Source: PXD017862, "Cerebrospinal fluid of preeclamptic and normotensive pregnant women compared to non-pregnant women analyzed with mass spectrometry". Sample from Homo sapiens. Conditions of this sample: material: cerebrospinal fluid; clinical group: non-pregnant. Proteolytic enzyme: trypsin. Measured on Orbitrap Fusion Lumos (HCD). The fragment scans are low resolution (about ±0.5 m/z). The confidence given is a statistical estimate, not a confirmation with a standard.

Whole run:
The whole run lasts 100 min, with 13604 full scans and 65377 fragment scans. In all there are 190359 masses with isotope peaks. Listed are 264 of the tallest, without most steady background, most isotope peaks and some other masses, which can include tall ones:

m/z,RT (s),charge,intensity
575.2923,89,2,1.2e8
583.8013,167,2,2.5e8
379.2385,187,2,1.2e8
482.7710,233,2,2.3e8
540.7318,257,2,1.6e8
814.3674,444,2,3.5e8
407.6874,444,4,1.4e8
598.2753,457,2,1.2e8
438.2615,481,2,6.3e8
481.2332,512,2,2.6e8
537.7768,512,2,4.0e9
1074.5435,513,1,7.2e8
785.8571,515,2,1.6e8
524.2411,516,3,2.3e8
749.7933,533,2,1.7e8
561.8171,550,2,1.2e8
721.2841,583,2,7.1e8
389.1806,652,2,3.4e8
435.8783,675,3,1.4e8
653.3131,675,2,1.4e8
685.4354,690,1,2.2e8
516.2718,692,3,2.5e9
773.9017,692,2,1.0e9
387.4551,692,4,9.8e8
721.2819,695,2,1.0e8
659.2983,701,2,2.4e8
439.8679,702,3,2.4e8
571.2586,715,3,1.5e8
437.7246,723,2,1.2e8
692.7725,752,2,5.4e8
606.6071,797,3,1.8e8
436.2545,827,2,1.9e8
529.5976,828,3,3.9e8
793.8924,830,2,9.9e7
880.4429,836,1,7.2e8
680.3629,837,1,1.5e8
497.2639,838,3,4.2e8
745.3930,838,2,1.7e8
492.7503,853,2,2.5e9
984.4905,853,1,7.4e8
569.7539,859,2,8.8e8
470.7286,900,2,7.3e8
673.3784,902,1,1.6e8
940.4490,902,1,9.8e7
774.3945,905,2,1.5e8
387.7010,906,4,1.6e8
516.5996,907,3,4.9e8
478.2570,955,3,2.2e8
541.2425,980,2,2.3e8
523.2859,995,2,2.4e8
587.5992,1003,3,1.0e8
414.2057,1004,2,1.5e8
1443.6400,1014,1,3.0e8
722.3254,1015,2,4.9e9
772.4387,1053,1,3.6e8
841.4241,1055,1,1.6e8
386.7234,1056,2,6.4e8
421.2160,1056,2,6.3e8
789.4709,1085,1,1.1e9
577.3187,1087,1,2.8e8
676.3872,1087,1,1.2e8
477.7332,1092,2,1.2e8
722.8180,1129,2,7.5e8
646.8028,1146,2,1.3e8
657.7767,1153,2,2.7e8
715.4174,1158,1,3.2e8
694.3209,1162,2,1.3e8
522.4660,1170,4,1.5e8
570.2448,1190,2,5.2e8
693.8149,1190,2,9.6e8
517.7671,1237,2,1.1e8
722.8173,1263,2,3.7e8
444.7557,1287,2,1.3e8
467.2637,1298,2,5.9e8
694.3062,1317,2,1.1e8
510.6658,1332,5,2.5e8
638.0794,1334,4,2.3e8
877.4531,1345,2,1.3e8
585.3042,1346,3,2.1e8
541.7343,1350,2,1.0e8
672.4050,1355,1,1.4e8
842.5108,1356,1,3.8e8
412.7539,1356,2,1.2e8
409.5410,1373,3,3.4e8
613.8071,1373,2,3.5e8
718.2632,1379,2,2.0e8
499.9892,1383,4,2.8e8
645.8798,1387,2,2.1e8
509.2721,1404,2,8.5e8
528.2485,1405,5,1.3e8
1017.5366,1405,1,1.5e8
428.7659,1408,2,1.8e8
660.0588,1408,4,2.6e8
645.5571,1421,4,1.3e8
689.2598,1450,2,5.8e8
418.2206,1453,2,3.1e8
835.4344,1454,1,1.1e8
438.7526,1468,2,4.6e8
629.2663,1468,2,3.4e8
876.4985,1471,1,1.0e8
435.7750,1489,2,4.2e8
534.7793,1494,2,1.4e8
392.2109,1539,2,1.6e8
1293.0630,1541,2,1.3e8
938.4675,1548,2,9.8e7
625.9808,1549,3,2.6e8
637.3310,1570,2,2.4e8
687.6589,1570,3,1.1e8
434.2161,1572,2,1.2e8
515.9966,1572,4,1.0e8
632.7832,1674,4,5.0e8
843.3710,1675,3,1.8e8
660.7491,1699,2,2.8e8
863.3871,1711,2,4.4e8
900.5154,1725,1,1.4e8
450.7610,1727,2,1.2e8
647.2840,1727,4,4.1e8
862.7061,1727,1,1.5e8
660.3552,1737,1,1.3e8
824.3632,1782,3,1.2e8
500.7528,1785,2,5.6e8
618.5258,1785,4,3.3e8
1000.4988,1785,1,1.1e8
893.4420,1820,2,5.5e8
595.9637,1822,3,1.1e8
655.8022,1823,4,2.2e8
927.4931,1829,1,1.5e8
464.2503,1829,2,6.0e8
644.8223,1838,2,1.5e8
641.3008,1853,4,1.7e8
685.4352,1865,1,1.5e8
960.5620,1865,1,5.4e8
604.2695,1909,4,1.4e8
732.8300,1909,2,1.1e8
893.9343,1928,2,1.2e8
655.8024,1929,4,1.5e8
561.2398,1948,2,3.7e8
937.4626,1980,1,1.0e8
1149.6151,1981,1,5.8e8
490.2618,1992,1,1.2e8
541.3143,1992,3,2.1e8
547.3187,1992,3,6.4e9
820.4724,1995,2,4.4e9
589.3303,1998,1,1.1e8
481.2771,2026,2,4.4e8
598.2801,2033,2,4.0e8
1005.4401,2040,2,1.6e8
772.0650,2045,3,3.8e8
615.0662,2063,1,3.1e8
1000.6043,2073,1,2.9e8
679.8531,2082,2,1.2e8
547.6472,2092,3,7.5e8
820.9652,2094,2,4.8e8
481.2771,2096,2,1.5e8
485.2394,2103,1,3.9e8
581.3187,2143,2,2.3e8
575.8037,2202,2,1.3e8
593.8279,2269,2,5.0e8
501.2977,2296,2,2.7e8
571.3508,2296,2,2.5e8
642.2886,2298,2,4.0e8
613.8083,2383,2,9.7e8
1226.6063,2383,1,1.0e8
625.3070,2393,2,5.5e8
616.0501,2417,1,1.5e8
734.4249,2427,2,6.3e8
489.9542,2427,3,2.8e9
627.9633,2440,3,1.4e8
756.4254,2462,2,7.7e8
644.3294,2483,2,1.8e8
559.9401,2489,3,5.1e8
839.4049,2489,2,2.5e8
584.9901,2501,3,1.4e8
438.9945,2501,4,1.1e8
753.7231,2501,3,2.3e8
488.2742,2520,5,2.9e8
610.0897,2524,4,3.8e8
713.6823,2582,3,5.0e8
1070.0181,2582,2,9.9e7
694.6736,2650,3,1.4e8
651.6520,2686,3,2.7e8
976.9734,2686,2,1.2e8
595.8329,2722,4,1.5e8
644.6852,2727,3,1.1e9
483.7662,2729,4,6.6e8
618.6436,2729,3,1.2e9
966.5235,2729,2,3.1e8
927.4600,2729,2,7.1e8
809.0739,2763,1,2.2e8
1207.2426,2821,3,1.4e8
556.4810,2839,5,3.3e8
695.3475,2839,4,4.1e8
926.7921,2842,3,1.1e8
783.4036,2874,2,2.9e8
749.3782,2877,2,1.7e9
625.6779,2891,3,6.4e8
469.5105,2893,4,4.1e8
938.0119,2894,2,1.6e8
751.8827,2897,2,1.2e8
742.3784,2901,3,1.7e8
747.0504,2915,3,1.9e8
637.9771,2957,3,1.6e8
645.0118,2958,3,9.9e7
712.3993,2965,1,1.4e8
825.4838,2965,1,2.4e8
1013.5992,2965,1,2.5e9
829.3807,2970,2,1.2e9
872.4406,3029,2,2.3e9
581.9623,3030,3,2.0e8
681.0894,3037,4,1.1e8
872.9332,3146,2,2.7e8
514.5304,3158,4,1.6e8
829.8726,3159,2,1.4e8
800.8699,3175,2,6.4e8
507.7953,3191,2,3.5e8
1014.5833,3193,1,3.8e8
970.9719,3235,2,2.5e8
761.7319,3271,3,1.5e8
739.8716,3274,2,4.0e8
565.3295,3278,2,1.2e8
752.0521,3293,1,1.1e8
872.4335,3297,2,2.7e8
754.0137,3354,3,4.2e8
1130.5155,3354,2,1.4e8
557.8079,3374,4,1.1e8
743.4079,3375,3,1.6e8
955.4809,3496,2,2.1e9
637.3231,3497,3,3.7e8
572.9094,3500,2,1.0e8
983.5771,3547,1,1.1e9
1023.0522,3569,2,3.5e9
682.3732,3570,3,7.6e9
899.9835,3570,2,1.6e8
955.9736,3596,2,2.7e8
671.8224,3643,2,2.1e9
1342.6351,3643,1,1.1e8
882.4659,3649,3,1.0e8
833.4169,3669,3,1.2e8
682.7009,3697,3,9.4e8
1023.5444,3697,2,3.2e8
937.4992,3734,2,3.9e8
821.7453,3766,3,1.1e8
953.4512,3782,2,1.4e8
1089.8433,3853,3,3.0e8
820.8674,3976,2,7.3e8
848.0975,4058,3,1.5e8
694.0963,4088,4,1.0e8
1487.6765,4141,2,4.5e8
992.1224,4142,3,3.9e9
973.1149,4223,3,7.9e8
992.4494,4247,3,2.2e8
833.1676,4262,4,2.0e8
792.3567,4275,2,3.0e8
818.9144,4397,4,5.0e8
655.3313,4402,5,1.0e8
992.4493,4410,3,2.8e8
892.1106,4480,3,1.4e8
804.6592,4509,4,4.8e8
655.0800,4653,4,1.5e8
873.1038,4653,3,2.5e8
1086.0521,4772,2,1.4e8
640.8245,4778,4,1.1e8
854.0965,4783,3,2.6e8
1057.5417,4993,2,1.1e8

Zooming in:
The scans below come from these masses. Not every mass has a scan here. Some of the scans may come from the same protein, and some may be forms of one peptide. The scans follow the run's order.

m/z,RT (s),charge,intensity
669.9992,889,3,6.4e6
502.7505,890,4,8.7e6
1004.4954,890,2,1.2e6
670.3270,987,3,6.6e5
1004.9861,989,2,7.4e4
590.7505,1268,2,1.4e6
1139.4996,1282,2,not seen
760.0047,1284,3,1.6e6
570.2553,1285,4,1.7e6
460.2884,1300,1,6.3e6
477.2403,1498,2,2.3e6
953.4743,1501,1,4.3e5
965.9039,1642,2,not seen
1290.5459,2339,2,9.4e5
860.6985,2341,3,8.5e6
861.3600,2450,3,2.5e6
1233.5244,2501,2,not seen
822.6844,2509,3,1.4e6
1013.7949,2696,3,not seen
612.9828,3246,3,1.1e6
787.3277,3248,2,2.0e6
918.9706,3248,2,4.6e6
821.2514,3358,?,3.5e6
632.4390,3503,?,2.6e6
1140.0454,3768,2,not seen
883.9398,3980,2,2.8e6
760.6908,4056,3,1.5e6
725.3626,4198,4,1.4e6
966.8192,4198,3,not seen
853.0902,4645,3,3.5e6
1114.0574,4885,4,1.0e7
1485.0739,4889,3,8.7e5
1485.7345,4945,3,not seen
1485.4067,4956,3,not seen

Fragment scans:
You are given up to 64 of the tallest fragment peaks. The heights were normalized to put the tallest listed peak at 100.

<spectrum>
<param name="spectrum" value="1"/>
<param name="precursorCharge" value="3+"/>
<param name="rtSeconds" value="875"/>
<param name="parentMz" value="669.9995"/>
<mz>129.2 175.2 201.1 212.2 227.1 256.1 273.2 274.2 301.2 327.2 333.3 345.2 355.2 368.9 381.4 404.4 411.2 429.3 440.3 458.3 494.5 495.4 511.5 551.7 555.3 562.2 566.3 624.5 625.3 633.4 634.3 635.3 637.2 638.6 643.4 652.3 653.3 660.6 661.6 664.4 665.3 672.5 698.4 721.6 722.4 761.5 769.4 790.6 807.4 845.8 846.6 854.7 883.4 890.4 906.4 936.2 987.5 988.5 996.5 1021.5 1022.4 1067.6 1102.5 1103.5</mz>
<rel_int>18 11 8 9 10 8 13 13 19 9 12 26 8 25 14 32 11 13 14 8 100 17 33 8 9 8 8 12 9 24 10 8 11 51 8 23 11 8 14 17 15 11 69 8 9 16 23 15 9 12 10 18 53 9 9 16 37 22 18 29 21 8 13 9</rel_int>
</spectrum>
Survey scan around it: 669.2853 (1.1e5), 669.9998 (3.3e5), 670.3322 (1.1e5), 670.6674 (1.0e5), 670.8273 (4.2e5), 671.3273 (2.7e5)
Fragment ions: [(175.2, "y(1)"), (273.2, "a(2)"), (301.2, "b(2)"), (333.3, "b(5)++"), (368.9, "b(6)++"), (381.4, "y(6)++"), (404.4, "b(7)++"), (411.2, "b(3)-H2O"), (429.3, "b(3)"), (494.5, "y(8)++"), (511.5, "b(9)++"), (551.7, "y(9)++"), (562.2, "y(4)"), (566.3, "b(4)"), (624.5, "b(11)++ or y(16)+++"), (633.4, "y(5)"), (634.3, "y(5) isotope"), (672.5, "y(12)++"), (761.5, "y(6)"), (790.6, "y(14)++"), (807.4, "b(7)"), (854.7, "y(15)++"), (890.4, "y(7)"), (906.4, "b(8)"), (936.2, "y(16)++"), (987.5, "y(8)"), (988.5, "y(8) isotope"), (1021.5, "b(9)"), (1022.4, "b(9) isotope"), (1102.5, "y(9)"), (1103.5, "y(9) isotope")]
Interpretation: HYQHVAAVDPEKAQQMR (99%)
Source protein: Amyloid beta precursor like protein 1 (APLP1, P51693)

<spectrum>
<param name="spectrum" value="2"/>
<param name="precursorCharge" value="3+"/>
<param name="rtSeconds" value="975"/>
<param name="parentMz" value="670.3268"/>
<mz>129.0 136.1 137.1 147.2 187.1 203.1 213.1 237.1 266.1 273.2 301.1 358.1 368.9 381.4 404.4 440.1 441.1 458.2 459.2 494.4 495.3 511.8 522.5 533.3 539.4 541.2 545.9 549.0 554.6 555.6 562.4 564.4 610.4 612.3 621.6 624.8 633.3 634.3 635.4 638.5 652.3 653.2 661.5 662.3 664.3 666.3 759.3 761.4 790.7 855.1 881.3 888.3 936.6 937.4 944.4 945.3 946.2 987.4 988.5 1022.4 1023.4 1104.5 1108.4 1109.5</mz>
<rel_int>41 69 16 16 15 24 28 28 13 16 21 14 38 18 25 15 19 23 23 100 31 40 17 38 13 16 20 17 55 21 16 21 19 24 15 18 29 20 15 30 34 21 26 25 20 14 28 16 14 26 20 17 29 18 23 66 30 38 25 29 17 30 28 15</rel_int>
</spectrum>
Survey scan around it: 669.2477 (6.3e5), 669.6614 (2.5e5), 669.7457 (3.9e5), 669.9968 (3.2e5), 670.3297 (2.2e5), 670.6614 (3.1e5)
Relative to scan 1, this peptide measures about 0.98 Da heavier. Recurring here: that scan's y(5), y(6), y(6)++, y(8), y(8)++, y(14)++, y(15)++ and y(16)++.
Fragment ions: [(136.1, "immonium Y"), (301.1, "b(2)"), (381.4, "y(6)++"), (494.4, "y(8)++"), (511.8, "b(9)++"), (562.4, "y(4)"), (624.8, "b(11)++ or y(16)+++"), (633.3, "y(5)"), (666.3, "b(5)"), (761.4, "y(6)"), (790.7, "y(14)++"), (855.1, "y(15)++"), (936.6, "y(16)++"), (987.4, "y(8)"), (988.5, "y(8) isotope"), (1022.4, "b(9)"), (1023.4, "b(9) isotope")]
Interpretation: HYQ(+0.98)HVAAVDPEKAQQMR (95%)
Source protein: Amyloid beta precursor like protein 1 (APLP1, P51693)

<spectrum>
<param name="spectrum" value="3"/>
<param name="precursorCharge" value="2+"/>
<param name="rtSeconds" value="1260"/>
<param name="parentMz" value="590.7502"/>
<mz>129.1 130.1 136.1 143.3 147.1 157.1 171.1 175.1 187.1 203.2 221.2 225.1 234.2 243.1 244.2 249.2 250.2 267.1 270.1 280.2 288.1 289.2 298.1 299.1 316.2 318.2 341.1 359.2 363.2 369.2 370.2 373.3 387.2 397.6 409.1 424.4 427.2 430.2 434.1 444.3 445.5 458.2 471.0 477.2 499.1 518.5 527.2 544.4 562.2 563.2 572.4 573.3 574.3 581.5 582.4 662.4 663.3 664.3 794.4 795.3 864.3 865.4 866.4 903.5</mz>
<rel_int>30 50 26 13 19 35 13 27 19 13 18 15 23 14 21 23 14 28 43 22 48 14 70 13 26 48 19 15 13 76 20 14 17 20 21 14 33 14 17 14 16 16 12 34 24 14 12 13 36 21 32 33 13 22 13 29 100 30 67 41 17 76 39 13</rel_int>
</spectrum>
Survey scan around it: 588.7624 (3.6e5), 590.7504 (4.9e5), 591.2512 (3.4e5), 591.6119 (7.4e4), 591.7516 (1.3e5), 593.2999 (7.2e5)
Fragment ions: [(129.1, "y(1)-H2O"), (147.1, "y(1)"), (234.2, "y(2)"), (288.1, "a(2)"), (298.1, "b(2)-H2O"), (316.2, "b(2)"), (359.2, "a(3)"), (363.2, "y(3)"), (369.2, "b(3)-H2O"), (370.2, "b(3)-H2O isotope"), (387.2, "b(3)"), (477.2, "y(4)"), (663.3, "y(6)"), (664.3, "y(6) isotope"), (794.4, "y(7)"), (795.3, "y(7) isotope"), (865.4, "y(8)"), (866.4, "y(8) isotope")]
Interpretation: EWAMADNQ(+0.98)SK (90%); alternatively EWAMADN(+0.98)QSK (10%)
Source protein: Amyloid beta precursor like protein 1 (APLP1, P51693)

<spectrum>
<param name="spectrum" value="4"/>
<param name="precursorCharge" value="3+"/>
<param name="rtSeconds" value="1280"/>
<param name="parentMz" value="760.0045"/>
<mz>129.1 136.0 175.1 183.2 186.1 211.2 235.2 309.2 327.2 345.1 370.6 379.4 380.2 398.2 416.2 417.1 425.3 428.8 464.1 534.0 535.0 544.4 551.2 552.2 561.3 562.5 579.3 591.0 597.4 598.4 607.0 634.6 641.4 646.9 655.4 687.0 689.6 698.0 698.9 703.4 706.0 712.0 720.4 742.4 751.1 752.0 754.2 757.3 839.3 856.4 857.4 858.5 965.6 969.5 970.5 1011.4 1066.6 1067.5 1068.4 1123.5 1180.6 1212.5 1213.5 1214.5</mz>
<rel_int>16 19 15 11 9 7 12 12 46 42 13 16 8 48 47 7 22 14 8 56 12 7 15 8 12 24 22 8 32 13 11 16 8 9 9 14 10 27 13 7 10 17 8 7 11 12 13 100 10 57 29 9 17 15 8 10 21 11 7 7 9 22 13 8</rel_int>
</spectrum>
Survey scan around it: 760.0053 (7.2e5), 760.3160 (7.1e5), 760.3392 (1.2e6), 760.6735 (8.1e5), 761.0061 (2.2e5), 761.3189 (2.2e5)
Fragment ions: [(136.0, "immonium Y"), (175.1, "y(1)"), (379.4, "y(6)++"), (425.3, "y(3)"), (428.8, "y(7)++"), (464.1, "b(4)"), (534.0, "y(9)++"), (551.2, "b(5)"), (562.5, "y(10)++"), (579.3, "y(5)-H2O"), (591.0, "y(11)++"), (597.4, "y(5)"), (598.4, "y(5) isotope"), (607.0, "b(12)++"), (634.6, "y(12)++"), (655.4, "b(13)++"), (687.0, "y(19)+++"), (712.0, "b(14)++"), (720.4, "y(14)++"), (754.2, "precursor-H2O+++"), (757.3, "y(6)"), (839.3, "b(7)"), (856.4, "y(7)"), (857.4, "y(7) isotope"), (965.6, "y(18)++"), (969.5, "y(8)"), (970.5, "y(8) isotope"), (1011.4, "b(9)"), (1066.6, "y(9)"), (1067.5, "y(9) isotope"), (1123.5, "y(10)"), (1180.6, "y(11)"), (1212.5, "b(12)"), (1213.5, "b(12) isotope")]
Interpretation: YGKDSC(+57.02)QGDSGGPLVC(+57.02)GDHLR (99%)
Source protein: Kallikrein-6 (KLK6, Q92876)

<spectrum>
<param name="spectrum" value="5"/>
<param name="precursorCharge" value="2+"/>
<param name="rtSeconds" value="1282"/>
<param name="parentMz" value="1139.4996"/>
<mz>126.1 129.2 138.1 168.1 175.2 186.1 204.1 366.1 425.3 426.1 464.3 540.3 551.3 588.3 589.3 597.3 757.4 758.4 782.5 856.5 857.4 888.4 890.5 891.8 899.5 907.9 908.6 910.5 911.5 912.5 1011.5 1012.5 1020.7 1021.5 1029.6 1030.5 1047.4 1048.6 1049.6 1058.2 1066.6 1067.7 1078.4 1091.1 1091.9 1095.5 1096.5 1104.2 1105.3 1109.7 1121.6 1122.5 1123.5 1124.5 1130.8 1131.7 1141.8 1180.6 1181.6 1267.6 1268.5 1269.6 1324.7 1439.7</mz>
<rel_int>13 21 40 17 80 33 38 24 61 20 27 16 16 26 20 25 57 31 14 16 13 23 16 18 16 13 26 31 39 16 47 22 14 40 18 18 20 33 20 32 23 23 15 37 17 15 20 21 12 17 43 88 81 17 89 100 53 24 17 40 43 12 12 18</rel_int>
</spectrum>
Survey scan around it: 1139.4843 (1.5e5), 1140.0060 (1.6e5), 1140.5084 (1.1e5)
Same neutral mass as scan 4, at another charge and at about the same time. The peaks in common include scan 4's y(1), y(3), y(5), y(6), y(7), y(9), y(10) and y(11).
Fragment ions: [(175.2, "y(1)"), (425.3, "y(3)"), (426.1, "y(3) isotope"), (464.3, "b(4)"), (540.3, "y(4)"), (551.3, "b(5)"), (597.3, "y(5)"), (757.4, "y(6)"), (758.4, "y(6) isotope"), (856.5, "y(7)"), (907.9, "y(17)++"), (1011.5, "b(9)"), (1012.5, "b(9) isotope"), (1029.6, "y(19)++"), (1048.6, "y(9)-H2O"), (1049.6, "y(9)-H2O isotope"), (1058.2, "y(20)++"), (1066.6, "y(9)"), (1123.5, "y(10)"), (1124.5, "y(10) isotope"), (1130.8, "precursor-H2O++"), (1180.6, "y(11)"), (1181.6, "y(11) isotope"), (1267.6, "y(12)"), (1439.7, "y(14)")]
Interpretation: YGKDSC(+57.02)QGDSGGPLVC(+57.02)GDHLR (99%)
Source protein: Kallikrein-6 (KLK6, Q92876)

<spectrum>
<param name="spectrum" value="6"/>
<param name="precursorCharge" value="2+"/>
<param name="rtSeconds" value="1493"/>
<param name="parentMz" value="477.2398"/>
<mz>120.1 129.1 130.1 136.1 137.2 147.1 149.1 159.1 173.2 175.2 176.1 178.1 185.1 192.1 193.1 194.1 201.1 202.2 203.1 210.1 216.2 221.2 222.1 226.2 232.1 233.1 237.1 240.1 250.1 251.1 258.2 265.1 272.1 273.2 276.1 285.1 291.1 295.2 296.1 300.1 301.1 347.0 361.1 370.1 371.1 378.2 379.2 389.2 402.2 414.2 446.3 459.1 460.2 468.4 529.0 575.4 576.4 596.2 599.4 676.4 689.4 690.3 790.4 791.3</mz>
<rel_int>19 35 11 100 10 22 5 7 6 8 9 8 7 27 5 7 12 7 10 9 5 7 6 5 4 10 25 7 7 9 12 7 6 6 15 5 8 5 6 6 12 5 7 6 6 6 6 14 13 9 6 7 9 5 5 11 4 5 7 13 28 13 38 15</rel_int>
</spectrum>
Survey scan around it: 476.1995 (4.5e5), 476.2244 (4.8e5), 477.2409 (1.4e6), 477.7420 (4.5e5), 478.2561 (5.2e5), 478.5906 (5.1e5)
Fragment ions: [(129.1, "y(1)-H2O"), (147.1, "y(1)"), (159.1, "immonium W"), (237.1, "a(2)"), (258.2, "y(2)-H2O"), (265.1, "b(2)"), (276.1, "y(2)"), (361.1, "b(3)-H2O"), (379.2, "b(3)"), (389.2, "y(3)"), (575.4, "y(4)"), (576.4, "y(4) isotope"), (689.4, "y(5)"), (690.3, "y(5) isotope"), (790.4, "y(6)"), (791.3, "y(6) isotope")]
Interpretation: YTNWIQ(+0.98)K (99%)
Source protein: Kallikrein-6 (KLK6, Q92876)

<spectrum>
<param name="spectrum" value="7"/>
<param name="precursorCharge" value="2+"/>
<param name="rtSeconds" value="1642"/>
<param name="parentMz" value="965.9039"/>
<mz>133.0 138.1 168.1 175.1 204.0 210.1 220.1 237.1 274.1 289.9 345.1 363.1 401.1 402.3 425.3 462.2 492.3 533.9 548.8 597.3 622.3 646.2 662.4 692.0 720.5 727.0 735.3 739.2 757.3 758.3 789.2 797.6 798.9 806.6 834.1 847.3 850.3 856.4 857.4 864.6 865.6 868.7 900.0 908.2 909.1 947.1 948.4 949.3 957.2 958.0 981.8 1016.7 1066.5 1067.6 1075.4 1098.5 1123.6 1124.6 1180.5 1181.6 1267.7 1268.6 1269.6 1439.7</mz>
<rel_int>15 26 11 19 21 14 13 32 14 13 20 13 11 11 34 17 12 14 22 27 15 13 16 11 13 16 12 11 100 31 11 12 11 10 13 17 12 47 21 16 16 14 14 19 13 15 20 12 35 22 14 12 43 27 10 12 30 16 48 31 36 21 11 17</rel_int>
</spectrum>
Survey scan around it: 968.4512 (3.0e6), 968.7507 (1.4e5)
Compared with scan 5, this peptide measures about 347.19 Da lighter. The peaks in common include that scan's y(5), y(6), y(7), y(9), y(10), y(11), y(12) and y(14).
Fragment ions: [(175.1, "y(1) or a(2)"), (345.1, "b(3)-H2O"), (363.1, "b(3)"), (425.3, "y(3)"), (533.9, "y(9)++"), (597.3, "y(5)"), (692.0, "y(13)++"), (720.5, "y(14)++"), (757.3, "y(6)"), (758.3, "y(6) isotope"), (856.4, "y(7)"), (857.4, "y(7) isotope"), (957.2, "precursor-H2O++"), (1066.5, "y(9)"), (1067.6, "y(9) isotope"), (1075.4, "b(11)"), (1123.6, "y(10)"), (1124.6, "y(10) isotope"), (1180.5, "y(11)"), (1181.6, "y(11) isotope"), (1267.7, "y(12)"), (1268.6, "y(12) isotope"), (1439.7, "y(14)")]
Interpretation: DSC(+57.02)Q(+0.98)GDSGGPLVC(+57.02)GDHLR (99%)
Source protein: Kallikrein-6 (KLK6, Q92876)

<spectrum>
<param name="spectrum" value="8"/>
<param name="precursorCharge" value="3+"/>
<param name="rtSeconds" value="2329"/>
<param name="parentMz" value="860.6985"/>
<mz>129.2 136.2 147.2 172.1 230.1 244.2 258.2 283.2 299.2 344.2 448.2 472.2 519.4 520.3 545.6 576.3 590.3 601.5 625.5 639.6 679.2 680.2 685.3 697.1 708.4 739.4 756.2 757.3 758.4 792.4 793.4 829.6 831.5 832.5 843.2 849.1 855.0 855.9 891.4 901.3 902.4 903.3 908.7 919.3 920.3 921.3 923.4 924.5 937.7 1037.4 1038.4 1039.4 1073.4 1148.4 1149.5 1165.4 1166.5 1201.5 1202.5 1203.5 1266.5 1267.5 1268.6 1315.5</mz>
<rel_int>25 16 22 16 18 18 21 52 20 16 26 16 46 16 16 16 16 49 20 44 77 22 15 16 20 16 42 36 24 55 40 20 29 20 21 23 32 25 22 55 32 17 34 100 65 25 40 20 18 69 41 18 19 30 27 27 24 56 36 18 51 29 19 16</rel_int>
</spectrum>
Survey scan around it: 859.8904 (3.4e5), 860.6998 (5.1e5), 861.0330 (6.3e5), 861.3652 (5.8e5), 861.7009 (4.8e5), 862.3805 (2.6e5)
Fragment ions: [(136.2, "immonium Y"), (147.2, "y(1)"), (258.2, "y(2)-H2O"), (448.2, "y(4)"), (519.4, "y(9)++ or y(5)"), (601.5, "b(10)++"), (679.2, "y(6)"), (680.2, "y(6) isotope"), (685.3, "b(5)"), (708.4, "b(12)++"), (756.2, "b(6)"), (792.4, "y(7)"), (829.6, "b(14)++"), (831.5, "y(15)++"), (855.0, "precursor-H2O+++"), (901.3, "b(7)-H2O"), (902.4, "b(7)-H2O isotope"), (919.3, "b(7)"), (920.3, "b(7) isotope"), (923.4, "y(8)"), (924.5, "y(8) isotope"), (1037.4, "y(9)"), (1038.4, "y(9) isotope"), (1073.4, "b(9)"), (1148.4, "y(10)-NH3"), (1149.5, "y(10)-NH3 isotope"), (1165.4, "y(10)"), (1166.5, "y(10) isotope"), (1201.5, "b(10)"), (1202.5, "b(10) isotope"), (1266.5, "y(11)"), (1267.5, "y(11) isotope")]
Interpretation: EEC(+57.02)EHAYPGQITQNMLC(+57.02)AGDEK (99%)
Source protein: Kallikrein-6 (KLK6, Q92876)

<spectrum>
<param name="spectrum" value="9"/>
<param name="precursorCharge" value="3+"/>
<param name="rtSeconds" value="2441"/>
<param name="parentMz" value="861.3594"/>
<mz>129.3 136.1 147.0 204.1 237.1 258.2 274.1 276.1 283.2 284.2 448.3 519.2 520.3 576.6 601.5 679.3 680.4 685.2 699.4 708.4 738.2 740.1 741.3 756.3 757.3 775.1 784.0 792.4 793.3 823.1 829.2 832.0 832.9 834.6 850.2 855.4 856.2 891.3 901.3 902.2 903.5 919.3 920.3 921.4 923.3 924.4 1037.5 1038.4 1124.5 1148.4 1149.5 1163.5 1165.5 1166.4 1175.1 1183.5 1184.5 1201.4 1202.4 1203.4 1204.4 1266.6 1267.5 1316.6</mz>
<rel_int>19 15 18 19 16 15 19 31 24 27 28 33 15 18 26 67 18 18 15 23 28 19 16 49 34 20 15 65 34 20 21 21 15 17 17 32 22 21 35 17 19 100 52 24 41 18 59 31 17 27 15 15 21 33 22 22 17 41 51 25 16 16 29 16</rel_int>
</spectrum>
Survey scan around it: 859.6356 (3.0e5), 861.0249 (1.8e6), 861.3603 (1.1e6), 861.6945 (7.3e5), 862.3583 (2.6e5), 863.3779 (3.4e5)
Fragment ions: [(136.1, "immonium Y"), (147.0, "y(1)"), (258.2, "y(2)-H2O"), (276.1, "y(2)"), (448.3, "y(4)"), (519.2, "y(5)"), (520.3, "y(5) isotope"), (601.5, "b(10)++"), (679.3, "y(6)"), (680.4, "y(6) isotope"), (685.2, "b(5)"), (699.4, "b(12)-H2O++"), (708.4, "b(12)++"), (738.2, "b(6)-H2O"), (756.3, "b(6)"), (792.4, "y(7)"), (793.3, "y(7) isotope"), (832.0, "y(15)++"), (855.4, "precursor-H2O+++"), (891.3, "a(7)"), (901.3, "b(7)-H2O"), (902.2, "b(7)-H2O isotope"), (919.3, "b(7)"), (920.3, "b(7) isotope"), (923.3, "y(8)"), (924.4, "y(8) isotope"), (1037.5, "y(9)"), (1038.4, "y(9) isotope"), (1148.4, "y(10)-H2O"), (1149.5, "y(10)-H2O isotope"), (1166.4, "y(10)"), (1183.5, "b(10)-H2O"), (1184.5, "b(10)-H2O isotope"), (1201.4, "b(10)"), (1267.5, "y(11)")]
Interpretation: EEC(+57.02)EHAYPGQITQ(+0.98)NMLC(+57.02)AGDEK as its M+1 isotope (80%); alternatively EEC(+57.02)EHAYPGQ(+0.98)ITQNMLC(+57.02)AGDEK as its M+1 isotope (10%)
Source protein: Kallikrein-6 (KLK6, Q92876)

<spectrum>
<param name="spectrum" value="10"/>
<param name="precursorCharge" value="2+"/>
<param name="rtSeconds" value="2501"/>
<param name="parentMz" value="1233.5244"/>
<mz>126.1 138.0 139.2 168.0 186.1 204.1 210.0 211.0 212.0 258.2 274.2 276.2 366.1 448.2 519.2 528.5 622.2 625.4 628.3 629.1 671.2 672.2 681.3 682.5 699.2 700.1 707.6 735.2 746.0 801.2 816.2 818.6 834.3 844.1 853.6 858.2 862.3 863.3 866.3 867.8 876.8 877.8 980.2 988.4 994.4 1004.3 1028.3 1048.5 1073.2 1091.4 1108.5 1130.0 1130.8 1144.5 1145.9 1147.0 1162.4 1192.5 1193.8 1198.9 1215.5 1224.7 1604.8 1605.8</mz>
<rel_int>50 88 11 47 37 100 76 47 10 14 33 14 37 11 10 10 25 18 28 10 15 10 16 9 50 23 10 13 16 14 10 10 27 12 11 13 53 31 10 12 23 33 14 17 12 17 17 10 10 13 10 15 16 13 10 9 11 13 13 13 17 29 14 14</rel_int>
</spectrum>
Fragment ions: [(258.2, "y(2)-H2O"), (276.2, "y(2)"), (448.2, "y(4)"), (519.2, "y(5)"), (622.2, "y(6)"), (628.3, "b(5)"), (629.1, "b(5) isotope"), (671.2, "a(6)"), (681.3, "b(6)-H2O"), (699.2, "b(6)"), (700.1, "b(6) isotope"), (735.2, "y(7)"), (834.3, "a(7)"), (862.3, "b(7)"), (863.3, "b(7) isotope"), (866.3, "y(8)"), (988.4, "a(9) or y(18)++"), (1091.4, "y(10)-NH3"), (1108.5, "y(10)"), (1144.5, "b(10)"), (1192.5, "y(11)-NH3"), (1224.7, "precursor-H2O++"), (1604.8, "y(15)"), (1605.8, "y(15) isotope")]
Interpretation: EECEHAYPGQITQNMLCAGDEK (99%)
Source protein: Kallikrein-6 (KLK6, Q92876)

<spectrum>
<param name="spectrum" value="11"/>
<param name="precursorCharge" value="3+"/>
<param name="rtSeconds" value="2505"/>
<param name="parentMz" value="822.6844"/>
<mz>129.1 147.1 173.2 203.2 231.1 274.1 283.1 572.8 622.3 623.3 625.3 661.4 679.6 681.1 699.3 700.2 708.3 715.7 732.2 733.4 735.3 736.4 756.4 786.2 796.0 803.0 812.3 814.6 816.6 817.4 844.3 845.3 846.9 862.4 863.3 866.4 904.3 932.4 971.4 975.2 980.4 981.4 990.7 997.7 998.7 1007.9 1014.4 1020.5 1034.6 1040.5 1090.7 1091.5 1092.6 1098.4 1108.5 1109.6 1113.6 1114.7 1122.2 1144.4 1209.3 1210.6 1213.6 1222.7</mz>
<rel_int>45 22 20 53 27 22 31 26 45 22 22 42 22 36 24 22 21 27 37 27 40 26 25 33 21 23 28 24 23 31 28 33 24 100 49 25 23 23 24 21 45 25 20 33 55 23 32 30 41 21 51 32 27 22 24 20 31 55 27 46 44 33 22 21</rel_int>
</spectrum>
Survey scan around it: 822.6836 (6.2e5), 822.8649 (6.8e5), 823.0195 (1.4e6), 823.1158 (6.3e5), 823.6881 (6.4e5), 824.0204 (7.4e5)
The same neutral mass as scan 10, in a different charge state and at about the same time. The peaks in common include that scan's b(6), b(7), b(10), y(6), y(7), y(8) and y(10).
Fragment ions: [(129.1, "y(1)-H2O"), (147.1, "y(1)"), (231.1, "a(2)"), (572.8, "b(10)++"), (622.3, "y(6)"), (623.3, "y(6) isotope"), (679.6, "b(12)++"), (699.3, "b(6)"), (735.3, "y(7)"), (803.0, "y(15)++"), (844.3, "b(7)-H2O"), (862.4, "b(7)"), (863.3, "b(7) isotope"), (866.4, "y(8)"), (980.4, "y(9)"), (981.4, "y(9) isotope"), (1108.5, "y(10)"), (1109.6, "y(10) isotope"), (1144.4, "b(10)")]
Interpretation: EECEHAYPGQITQNMLCAGDEK (90%)
Source protein: Kallikrein-6 (KLK6, Q92876)

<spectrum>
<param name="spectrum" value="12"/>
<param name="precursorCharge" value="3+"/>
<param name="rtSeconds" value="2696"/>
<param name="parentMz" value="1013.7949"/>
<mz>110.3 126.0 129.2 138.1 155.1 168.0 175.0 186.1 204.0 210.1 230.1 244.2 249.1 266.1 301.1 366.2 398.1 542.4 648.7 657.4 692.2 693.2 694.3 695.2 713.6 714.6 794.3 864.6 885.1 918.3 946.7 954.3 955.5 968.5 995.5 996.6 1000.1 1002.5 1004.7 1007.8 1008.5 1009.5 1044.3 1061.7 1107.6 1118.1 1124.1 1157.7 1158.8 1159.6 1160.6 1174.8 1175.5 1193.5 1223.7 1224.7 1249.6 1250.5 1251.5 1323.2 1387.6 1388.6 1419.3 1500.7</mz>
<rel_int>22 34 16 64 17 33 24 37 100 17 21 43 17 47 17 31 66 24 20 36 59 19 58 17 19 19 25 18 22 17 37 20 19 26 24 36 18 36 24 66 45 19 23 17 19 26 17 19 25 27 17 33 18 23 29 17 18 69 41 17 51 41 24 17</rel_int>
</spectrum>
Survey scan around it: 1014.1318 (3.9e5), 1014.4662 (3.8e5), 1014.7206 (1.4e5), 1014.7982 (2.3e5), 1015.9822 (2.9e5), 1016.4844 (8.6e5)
Fragment ions: none made
Interpretation: unknown

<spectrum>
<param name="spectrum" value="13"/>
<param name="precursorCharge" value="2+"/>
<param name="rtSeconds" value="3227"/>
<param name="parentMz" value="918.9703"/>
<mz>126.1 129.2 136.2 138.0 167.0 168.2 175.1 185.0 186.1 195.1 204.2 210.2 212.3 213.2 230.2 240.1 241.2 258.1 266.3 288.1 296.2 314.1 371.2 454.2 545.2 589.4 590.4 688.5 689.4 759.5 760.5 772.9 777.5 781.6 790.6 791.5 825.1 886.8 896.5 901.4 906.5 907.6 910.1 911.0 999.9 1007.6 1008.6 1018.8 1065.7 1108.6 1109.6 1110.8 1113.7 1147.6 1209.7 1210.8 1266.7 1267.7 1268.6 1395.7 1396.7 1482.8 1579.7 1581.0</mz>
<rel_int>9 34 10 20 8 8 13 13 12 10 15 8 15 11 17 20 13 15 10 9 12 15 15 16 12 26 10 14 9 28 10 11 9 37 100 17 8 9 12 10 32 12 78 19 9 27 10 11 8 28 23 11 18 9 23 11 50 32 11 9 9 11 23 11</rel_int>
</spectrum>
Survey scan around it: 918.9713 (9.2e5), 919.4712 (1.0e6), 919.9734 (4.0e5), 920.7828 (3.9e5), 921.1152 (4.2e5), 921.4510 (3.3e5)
Fragment ions: [(175.1, "y(1)"), (230.2, "a(2)"), (240.1, "b(2)-H2O"), (258.1, "b(2)"), (288.1, "y(2)"), (589.4, "y(5)"), (590.4, "y(5) isotope"), (688.5, "y(6)"), (759.5, "y(7)"), (760.5, "y(7) isotope"), (781.6, "y(15)-H2O++"), (790.6, "y(15)++"), (906.5, "y(8)"), (907.6, "y(8) isotope"), (910.1, "precursor-H2O++"), (1007.6, "y(9)"), (1008.6, "y(9) isotope"), (1108.6, "y(10)"), (1109.6, "y(10) isotope"), (1209.7, "y(11)"), (1210.8, "y(11) isotope"), (1266.7, "y(12)"), (1267.7, "y(12) isotope"), (1395.7, "y(13)"), (1396.7, "y(13) isotope"), (1482.8, "y(14)"), (1579.7, "y(15)")]
Interpretation: QEPSQ(+0.98)GTTTFAVTSILR (90%)
Source protein: Immunoglobulin heavy constant alpha 1 (IGHA1, P01876)

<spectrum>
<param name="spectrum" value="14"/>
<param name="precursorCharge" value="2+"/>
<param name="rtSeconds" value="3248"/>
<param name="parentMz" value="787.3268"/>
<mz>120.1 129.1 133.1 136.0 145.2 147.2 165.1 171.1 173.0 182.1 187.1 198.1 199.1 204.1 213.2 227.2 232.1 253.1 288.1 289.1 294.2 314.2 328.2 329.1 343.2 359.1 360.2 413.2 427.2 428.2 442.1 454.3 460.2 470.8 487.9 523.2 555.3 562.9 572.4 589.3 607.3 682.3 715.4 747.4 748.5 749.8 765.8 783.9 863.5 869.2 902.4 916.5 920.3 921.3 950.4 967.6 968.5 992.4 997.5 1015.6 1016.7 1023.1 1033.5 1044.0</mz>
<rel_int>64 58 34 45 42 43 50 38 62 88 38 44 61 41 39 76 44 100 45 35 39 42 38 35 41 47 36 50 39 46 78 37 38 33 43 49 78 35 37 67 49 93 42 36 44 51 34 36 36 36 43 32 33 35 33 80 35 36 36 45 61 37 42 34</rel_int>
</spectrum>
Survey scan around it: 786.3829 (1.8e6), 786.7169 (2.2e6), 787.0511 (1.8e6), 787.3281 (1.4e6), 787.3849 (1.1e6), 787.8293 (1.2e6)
Fragment ions: [(120.1, "immonium F"), (136.0, "immonium Y"), (145.2, "a(2)"), (173.0, "b(2)"), (182.1, "y(1)"), (253.1, "y(2)"), (288.1, "b(3)"), (413.2, "y(3)"), (442.1, "b(5)-H2O"), (460.2, "b(5)"), (523.2, "y(4)-H2O"), (589.3, "b(6)-H2O"), (607.3, "b(6)"), (920.3, "b(9)"), (967.6, "y(8)"), (968.5, "y(8) isotope"), (1033.5, "b(10)")]
Interpretation: TADGDFPDTIQC(+57.02)AY (99%)
Source protein: Kallikrein-6 (KLK6, Q92876)

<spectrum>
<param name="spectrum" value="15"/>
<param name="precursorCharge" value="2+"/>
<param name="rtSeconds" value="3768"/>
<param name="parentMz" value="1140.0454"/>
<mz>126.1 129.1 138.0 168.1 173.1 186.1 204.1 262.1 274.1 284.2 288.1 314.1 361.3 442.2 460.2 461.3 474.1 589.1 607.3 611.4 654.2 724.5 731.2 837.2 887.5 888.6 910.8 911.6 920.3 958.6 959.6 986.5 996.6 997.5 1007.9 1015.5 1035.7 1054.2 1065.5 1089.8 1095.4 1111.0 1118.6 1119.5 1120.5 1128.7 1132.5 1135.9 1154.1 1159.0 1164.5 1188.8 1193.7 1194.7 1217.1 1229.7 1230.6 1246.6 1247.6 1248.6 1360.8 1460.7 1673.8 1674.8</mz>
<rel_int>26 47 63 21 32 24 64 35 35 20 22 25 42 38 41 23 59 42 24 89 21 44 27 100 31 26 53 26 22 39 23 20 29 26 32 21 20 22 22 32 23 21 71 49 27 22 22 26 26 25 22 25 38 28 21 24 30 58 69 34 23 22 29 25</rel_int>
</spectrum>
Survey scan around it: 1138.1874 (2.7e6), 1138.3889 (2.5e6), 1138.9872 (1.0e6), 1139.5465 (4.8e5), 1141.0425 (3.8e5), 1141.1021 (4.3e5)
Relative to scan 14, this peptide measures about 705.44 Da heavier. Shared peaks include that scan's b(2), b(3), b(5), b(6) and b(9). Shifted by that mass: that scan's y(1) to 887.5 (y(7) here), y(2) to 958.6 (y(8) here), y(3) to 1118.6 (y(9) here).
Fragment ions: [(173.1, "b(2)"), (262.1, "y(2)"), (288.1, "b(3)"), (361.3, "y(3)"), (442.2, "b(5)-H2O"), (460.2, "b(5)"), (607.3, "b(6)"), (611.4, "y(5)"), (724.5, "y(6)"), (731.2, "y(12)++"), (837.2, "y(14)++"), (887.5, "y(7)"), (910.8, "y(15)++"), (920.3, "b(9)"), (958.6, "y(8)"), (959.6, "y(8) isotope"), (996.6, "y(17)++"), (1015.5, "b(10)-H2O"), (1054.2, "y(18)++"), (1089.8, "y(19)++"), (1118.6, "y(9)"), (1119.5, "y(9) isotope"), (1229.7, "y(10)-NH3"), (1246.6, "y(10)"), (1460.7, "y(12)")]
Interpretation: TADGDFPDTIQC(+57.02)AYIHLVSR (99%)
Source protein: Kallikrein-6 (KLK6, Q92876)

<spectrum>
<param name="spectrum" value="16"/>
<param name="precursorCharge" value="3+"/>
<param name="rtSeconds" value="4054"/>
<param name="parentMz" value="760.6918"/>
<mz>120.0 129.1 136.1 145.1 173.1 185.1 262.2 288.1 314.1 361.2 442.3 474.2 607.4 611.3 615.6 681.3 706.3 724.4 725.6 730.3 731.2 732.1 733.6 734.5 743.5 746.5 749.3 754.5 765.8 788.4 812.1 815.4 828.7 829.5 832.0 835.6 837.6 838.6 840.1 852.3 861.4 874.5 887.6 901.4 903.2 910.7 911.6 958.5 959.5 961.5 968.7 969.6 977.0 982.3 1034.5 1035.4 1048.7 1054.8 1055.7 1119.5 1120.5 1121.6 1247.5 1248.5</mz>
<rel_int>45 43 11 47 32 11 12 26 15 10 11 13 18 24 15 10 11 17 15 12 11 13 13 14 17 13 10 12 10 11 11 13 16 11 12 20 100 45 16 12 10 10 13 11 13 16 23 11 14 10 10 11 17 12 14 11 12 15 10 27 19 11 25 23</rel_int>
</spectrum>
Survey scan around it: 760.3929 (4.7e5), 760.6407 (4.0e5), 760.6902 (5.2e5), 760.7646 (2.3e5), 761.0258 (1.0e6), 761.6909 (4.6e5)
Against scan 15, the neutral mass is about 0.98 Da heavier. Recurring here: that scan's b(3), y(2), y(3), y(5), y(6), y(7), y(8) and y(14)++.
Fragment ions: [(120.0, "immonium F"), (136.1, "immonium Y"), (145.1, "a(2)"), (173.1, "b(2)"), (262.2, "y(2)"), (288.1, "b(3)"), (361.2, "y(3)"), (474.2, "y(4)"), (611.3, "y(5)"), (681.3, "y(11)++"), (724.4, "y(6)"), (835.6, "b(15)++"), (837.6, "y(14)++"), (887.6, "y(7)"), (958.5, "y(8)"), (968.7, "y(16)++"), (1054.8, "y(18)++"), (1247.5, "y(10)"), (1248.5, "y(10) isotope")]
Interpretation: TADGDFPDTIQ(+0.98)C(+57.02)AYIHLVSR (70%)
Source protein: Kallikrein-6 (KLK6, Q92876), if the peptide is right

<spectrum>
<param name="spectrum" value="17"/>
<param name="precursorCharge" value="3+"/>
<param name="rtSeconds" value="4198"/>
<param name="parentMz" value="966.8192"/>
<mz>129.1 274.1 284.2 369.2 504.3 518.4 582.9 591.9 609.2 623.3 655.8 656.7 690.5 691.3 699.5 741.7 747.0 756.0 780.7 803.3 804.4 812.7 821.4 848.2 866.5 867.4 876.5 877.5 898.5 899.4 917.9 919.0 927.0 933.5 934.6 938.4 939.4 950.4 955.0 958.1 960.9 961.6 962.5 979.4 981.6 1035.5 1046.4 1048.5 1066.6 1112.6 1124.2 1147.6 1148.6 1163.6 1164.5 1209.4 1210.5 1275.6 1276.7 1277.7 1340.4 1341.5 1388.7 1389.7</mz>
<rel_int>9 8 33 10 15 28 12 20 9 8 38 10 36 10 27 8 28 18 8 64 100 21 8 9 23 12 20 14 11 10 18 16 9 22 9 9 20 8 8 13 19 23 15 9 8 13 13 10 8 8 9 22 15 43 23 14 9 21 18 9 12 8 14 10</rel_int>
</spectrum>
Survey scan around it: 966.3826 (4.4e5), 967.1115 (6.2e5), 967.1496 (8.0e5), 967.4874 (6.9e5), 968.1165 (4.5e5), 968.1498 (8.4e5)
Fragment ions: [(274.1, "y(5)++"), (518.4, "b(9)++"), (591.9, "b(10)++"), (655.8, "b(11)++"), (690.5, "b(12)-H2O++"), (699.5, "b(12)++"), (747.0, "b(13)-H2O++"), (756.0, "b(13)++"), (803.3, "b(14)-H2O++"), (804.4, "y(7)"), (812.7, "b(14)++"), (876.5, "b(15)++"), (898.5, "b(8)"), (927.0, "b(16)++"), (933.5, "y(8)"), (934.6, "y(8) isotope"), (960.9, "precursor-H2O+++"), (1035.5, "b(9)"), (1046.4, "y(9)"), (1048.5, "b(18)++"), (1112.6, "b(19)++"), (1147.6, "y(10)"), (1148.6, "y(10) isotope"), (1275.6, "y(11)"), (1276.7, "y(11) isotope"), (1388.7, "y(12)"), (1389.7, "y(12) isotope")]
Interpretation: ADRQALNEHFQSILQTLEEQVSGER (99%)
Source protein: Amyloid beta precursor like protein 1 (APLP1, P51693)

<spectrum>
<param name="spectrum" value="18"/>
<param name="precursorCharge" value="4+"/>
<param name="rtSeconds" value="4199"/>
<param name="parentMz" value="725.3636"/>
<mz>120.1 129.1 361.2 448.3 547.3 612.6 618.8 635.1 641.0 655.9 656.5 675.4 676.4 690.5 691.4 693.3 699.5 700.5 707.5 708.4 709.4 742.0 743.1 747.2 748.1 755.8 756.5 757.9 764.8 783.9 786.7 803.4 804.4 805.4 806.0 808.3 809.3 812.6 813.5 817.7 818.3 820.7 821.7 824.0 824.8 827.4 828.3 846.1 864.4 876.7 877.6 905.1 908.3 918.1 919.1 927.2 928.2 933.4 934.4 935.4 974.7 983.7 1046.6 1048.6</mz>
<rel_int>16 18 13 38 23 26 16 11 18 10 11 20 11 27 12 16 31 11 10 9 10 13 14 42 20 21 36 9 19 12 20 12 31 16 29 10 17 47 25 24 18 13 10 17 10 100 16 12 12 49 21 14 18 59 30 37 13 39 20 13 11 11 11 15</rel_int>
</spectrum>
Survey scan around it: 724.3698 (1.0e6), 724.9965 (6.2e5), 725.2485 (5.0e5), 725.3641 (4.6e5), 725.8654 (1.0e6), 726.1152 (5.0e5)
The same neutral mass as scan 17, in a different charge state and at about the same time. Recurring here: that scan's b(12)++, b(13)++, b(14)++, b(15)++, b(16)++, y(7), y(8) and y(9).
Fragment ions: [(120.1, "immonium F"), (361.2, "y(3)"), (448.3, "y(4)"), (547.3, "y(5)"), (655.9, "b(11)++"), (675.4, "y(6)"), (676.4, "y(6) isotope"), (690.5, "b(12)-H2O++"), (699.5, "b(12)++"), (755.8, "b(13)++"), (804.4, "y(7)"), (805.4, "y(7) isotope"), (812.6, "b(14)++"), (876.7, "b(15)++"), (918.1, "b(16)-H2O++"), (927.2, "b(16)++"), (933.4, "y(8)"), (934.4, "y(8) isotope"), (974.7, "b(17)-H2O++"), (983.7, "b(17)++"), (1046.6, "y(9)")]
Interpretation: ADRQALNEHFQSILQTLEEQVSGER (99%)
Source protein: Amyloid beta precursor like protein 1 (APLP1, P51693)

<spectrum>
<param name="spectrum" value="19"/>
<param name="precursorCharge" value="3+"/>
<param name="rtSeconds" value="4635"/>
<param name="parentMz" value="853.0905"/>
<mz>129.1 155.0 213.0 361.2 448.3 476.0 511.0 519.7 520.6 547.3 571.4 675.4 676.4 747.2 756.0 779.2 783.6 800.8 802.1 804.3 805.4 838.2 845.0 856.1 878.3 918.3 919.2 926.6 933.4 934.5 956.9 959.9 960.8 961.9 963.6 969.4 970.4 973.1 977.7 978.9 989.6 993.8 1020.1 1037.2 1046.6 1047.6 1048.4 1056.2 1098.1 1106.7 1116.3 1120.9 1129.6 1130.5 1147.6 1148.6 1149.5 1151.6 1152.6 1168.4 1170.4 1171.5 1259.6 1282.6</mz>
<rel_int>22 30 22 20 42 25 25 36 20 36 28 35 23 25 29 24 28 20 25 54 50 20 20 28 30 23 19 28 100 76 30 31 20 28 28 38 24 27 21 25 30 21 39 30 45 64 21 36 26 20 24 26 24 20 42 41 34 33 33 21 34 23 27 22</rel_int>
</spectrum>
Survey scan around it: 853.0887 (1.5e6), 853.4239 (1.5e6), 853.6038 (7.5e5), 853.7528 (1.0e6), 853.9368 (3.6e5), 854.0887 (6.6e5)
Fragment ions: [(361.2, "y(3)"), (448.3, "y(4)"), (547.3, "y(5)"), (675.4, "y(6)"), (804.3, "y(7)"), (933.4, "y(8)"), (934.5, "y(8) isotope"), (969.4, "b(8)"), (970.4, "b(8) isotope"), (1046.6, "y(9)"), (1129.6, "y(10)-H2O"), (1130.5, "y(10)-H2O isotope"), (1147.6, "y(10)"), (1151.6, "b(10)-H2O"), (1282.6, "b(11)")]
Interpretation: Q(+0.98)ALNEHFQSILQTLEEQVSGER (35%); alternatively QALNEHFQ(+0.98)SILQTLEEQVSGER (30%); alternatively QALN(+0.98)EHFQSILQTLEEQVSGER (25%)
Source protein: Amyloid beta precursor like protein 1 (APLP1, P51693)

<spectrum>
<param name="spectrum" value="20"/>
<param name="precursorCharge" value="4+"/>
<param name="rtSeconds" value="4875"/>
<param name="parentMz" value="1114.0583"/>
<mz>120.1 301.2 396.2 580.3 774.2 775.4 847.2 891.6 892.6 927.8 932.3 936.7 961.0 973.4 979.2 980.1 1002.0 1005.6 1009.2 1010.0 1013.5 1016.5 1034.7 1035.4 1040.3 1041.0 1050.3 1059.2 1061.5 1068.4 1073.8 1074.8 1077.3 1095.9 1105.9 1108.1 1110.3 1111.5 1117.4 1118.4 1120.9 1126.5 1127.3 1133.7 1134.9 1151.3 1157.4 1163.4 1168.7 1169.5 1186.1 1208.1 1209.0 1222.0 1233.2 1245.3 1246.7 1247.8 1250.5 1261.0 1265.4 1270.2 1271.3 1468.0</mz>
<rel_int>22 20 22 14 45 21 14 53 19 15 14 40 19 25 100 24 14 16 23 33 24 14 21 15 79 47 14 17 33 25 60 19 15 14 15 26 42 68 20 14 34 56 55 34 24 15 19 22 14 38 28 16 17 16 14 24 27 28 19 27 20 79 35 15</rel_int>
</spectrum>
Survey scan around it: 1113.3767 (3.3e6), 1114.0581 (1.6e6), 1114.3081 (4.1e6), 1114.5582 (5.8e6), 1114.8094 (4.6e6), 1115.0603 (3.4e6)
Fragment ions: [(120.1, "immonium F"), (774.2, "y(12)++"), (847.2, "y(21)+++"), (891.6, "y(7)"), (892.6, "y(7) isotope"), (932.3, "b(8)-NH3"), (936.7, "y(15)++"), (1010.0, "y(16)++"), (1040.3, "y(27)+++"), (1073.8, "y(28)+++"), (1077.3, "b(10)"), (1111.5, "b(22)++"), (1117.4, "b(11)-NH3 or y(18)++"), (1126.5, "y(30)+++"), (1133.7, "y(9)"), (1134.9, "y(9) isotope"), (1246.7, "y(10)"), (1250.5, "y(34)+++"), (1270.2, "y(21)++")]
Interpretation: AGFEWNEDGAGTTPSPGLQPAHLTFPLDYHLNQPFIFVLR (90%)
Source protein: Pigment epithelium-derived factor (SERPINF1, P36955)

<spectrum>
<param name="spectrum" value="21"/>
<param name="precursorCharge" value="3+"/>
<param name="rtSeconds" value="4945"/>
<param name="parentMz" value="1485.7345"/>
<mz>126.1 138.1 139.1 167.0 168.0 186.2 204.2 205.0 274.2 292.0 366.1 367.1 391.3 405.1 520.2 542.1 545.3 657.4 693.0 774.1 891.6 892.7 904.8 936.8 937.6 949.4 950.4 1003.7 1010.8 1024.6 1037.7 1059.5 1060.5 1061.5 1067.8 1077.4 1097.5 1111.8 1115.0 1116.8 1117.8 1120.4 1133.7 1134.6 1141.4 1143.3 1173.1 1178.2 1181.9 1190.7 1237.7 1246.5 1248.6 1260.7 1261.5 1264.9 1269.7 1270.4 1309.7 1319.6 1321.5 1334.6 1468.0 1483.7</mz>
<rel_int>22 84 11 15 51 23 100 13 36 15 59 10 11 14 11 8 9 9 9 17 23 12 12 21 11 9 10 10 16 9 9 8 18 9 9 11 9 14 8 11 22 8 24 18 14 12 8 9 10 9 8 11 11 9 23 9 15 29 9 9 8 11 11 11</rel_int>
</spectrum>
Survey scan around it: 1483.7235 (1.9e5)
Fragment ions: [(405.1, "b(4)"), (693.0, "y(11)++"), (891.6, "y(7)"), (892.7, "y(7) isotope"), (949.4, "b(8)"), (1010.8, "y(16)++"), (1059.5, "b(10)-H2O"), (1060.5, "b(10)-NH3"), (1061.5, "b(10)-NH3 isotope"), (1077.4, "b(10)"), (1117.8, "y(18)++"), (1270.4, "y(21)++"), (1319.6, "b(13)-NH3"), (1334.6, "y(22)++"), (1468.0, "y(25)++")]
Interpretation: AGFEWNEDGAGTTPSPGLQPAHLTFPLDYHLN(+0.98)QPFIFVLR as its M+1 isotope (40%); alternatively AGFEWNEDGAGTTPSPGLQ(+0.98)PAHLTFPLDYHLNQPFIFVLR as its M+1 isotope (40%)
Source protein: Pigment epithelium-derived factor (SERPINF1, P36955)

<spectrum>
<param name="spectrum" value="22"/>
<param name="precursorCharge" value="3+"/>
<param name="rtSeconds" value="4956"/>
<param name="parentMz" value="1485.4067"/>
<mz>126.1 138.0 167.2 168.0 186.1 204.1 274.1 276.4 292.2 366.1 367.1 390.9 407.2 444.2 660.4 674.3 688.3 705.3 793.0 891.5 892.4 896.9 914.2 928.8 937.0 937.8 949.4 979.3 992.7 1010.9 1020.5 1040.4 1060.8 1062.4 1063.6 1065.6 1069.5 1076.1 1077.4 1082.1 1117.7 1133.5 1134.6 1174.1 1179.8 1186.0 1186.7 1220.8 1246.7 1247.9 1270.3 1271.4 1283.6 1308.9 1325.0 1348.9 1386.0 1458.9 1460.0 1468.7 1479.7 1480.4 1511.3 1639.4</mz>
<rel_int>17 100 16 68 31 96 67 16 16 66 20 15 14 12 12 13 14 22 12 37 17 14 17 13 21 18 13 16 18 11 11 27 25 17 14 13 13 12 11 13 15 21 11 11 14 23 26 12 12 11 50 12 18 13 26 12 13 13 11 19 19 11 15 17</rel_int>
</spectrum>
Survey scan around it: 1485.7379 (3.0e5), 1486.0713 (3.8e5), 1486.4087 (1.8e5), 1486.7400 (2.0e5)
Compared with scan 20, this peptide measures about 0.99 Da heavier. The peaks in common include scan 20's b(10), y(7), y(15)++, y(21)++ and y(27)+++.
Fragment ions: [(688.3, "b(6)-NH3"), (705.3, "b(6)"), (891.5, "y(7)"), (892.4, "y(7) isotope"), (937.0, "y(15)++"), (949.4, "b(8)"), (1010.9, "y(16)++"), (1020.5, "y(8)"), (1040.4, "y(27)+++"), (1077.4, "b(10)"), (1117.7, "y(18)++ or y(9)-NH3"), (1270.3, "y(21)++"), (1458.9, "y(25)-H2O++"), (1479.7, "precursor-H2O+++"), (1511.3, "y(26)++")]
Interpretation: AGFEWNEDGAGTTPSPGLQPAHLTFPLDYHLNQ(+0.98)PFIFVLR (80%); alternatively AGFEWNEDGAGTTPSPGLQPAHLTFPLDYHLN(+0.98)QPFIFVLR (5%)
Source protein: Pigment epithelium-derived factor (SERPINF1, P36955)

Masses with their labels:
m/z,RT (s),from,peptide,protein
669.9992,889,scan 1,HYQHVAAVDPEKAQQMR,APLP1
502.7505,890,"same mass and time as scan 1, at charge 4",HYQHVAAVDPEKAQQMR,APLP1
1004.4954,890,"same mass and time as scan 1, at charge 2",HYQHVAAVDPEKAQQMR,APLP1
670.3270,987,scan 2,HYQ(+0.98)HVAAVDPEKAQQMR,APLP1
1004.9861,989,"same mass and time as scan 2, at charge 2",HYQ(+0.98)HVAAVDPEKAQQMR,APLP1
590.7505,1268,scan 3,EWAMADNQ(+0.98)SK (site uncertain),APLP1
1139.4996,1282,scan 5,YGKDSC(+57.02)QGDSGGPLVC(+57.02)GDHLR,KLK6
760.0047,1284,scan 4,YGKDSC(+57.02)QGDSGGPLVC(+57.02)GDHLR,KLK6
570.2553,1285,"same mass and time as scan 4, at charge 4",YGKDSC(+57.02)QGDSGGPLVC(+57.02)GDHLR,KLK6
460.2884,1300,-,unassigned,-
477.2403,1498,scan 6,YTNWIQ(+0.98)K,KLK6
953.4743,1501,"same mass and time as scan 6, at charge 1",YTNWIQ(+0.98)K,KLK6
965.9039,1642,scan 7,DSC(+57.02)Q(+0.98)GDSGGPLVC(+57.02)GDHLR,KLK6
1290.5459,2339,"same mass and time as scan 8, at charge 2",EEC(+57.02)EHAYPGQITQNMLC(+57.02)AGDEK,KLK6
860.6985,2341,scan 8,EEC(+57.02)EHAYPGQITQNMLC(+57.02)AGDEK,KLK6
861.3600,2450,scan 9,EEC(+57.02)EHAYPGQITQ(+0.98)NMLC(+57.02)AGDEK as its M+1 isotope (uncertain),KLK6
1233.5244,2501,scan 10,EECEHAYPGQITQNMLCAGDEK,KLK6
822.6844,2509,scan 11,EECEHAYPGQITQNMLCAGDEK,KLK6
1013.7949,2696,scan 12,unassigned,-
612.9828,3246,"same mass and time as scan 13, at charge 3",QEPSQ(+0.98)GTTTFAVTSILR,IGHA1
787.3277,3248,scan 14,TADGDFPDTIQC(+57.02)AY,KLK6
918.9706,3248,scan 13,QEPSQ(+0.98)GTTTFAVTSILR,IGHA1
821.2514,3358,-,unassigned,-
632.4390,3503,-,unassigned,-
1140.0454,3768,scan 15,TADGDFPDTIQC(+57.02)AYIHLVSR,KLK6
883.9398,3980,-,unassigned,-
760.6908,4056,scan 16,TADGDFPDTIQ(+0.98)C(+57.02)AYIHLVSR (uncertain),"KLK6, if the peptide is right"
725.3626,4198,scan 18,ADRQALNEHFQSILQTLEEQVSGER,APLP1
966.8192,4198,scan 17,ADRQALNEHFQSILQTLEEQVSGER,APLP1
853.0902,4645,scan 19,Q(+0.98)ALNEHFQSILQTLEEQVSGER (site uncertain),APLP1
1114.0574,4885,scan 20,AGFEWNEDGAGTTPSPGLQPAHLTFPLDYHLNQPFIFVLR,SERPINF1
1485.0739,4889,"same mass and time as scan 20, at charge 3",AGFEWNEDGAGTTPSPGLQPAHLTFPLDYHLNQPFIFVLR,SERPINF1
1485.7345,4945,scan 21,AGFEWNEDGAGTTPSPGLQPAHLTFPLDYHLN(+0.98)QPFIFVLR as its M+1 isotope (uncertain),SERPINF1
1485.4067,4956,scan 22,AGFEWNEDGAGTTPSPGLQPAHLTFPLDYHLNQ(+0.98)PFIFVLR (site uncertain),SERPINF1

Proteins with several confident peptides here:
- Scans 1, 2, 3, 17, 18 and 19: 4 peptides of Amyloid beta precursor like protein 1 (APLP1, P51693). These scans cover residues 331-340, 345-369 and 430-446 of its 650 residues.
- Scans 4, 5, 6, 7, 8, 9, 10, 11, 14 and 15: 6 peptides of Kallikrein-6 (KLK6, Q92876). These scans cover residues 146-208 and 233-239 of its 244 residues. Scan 16 may belong here too.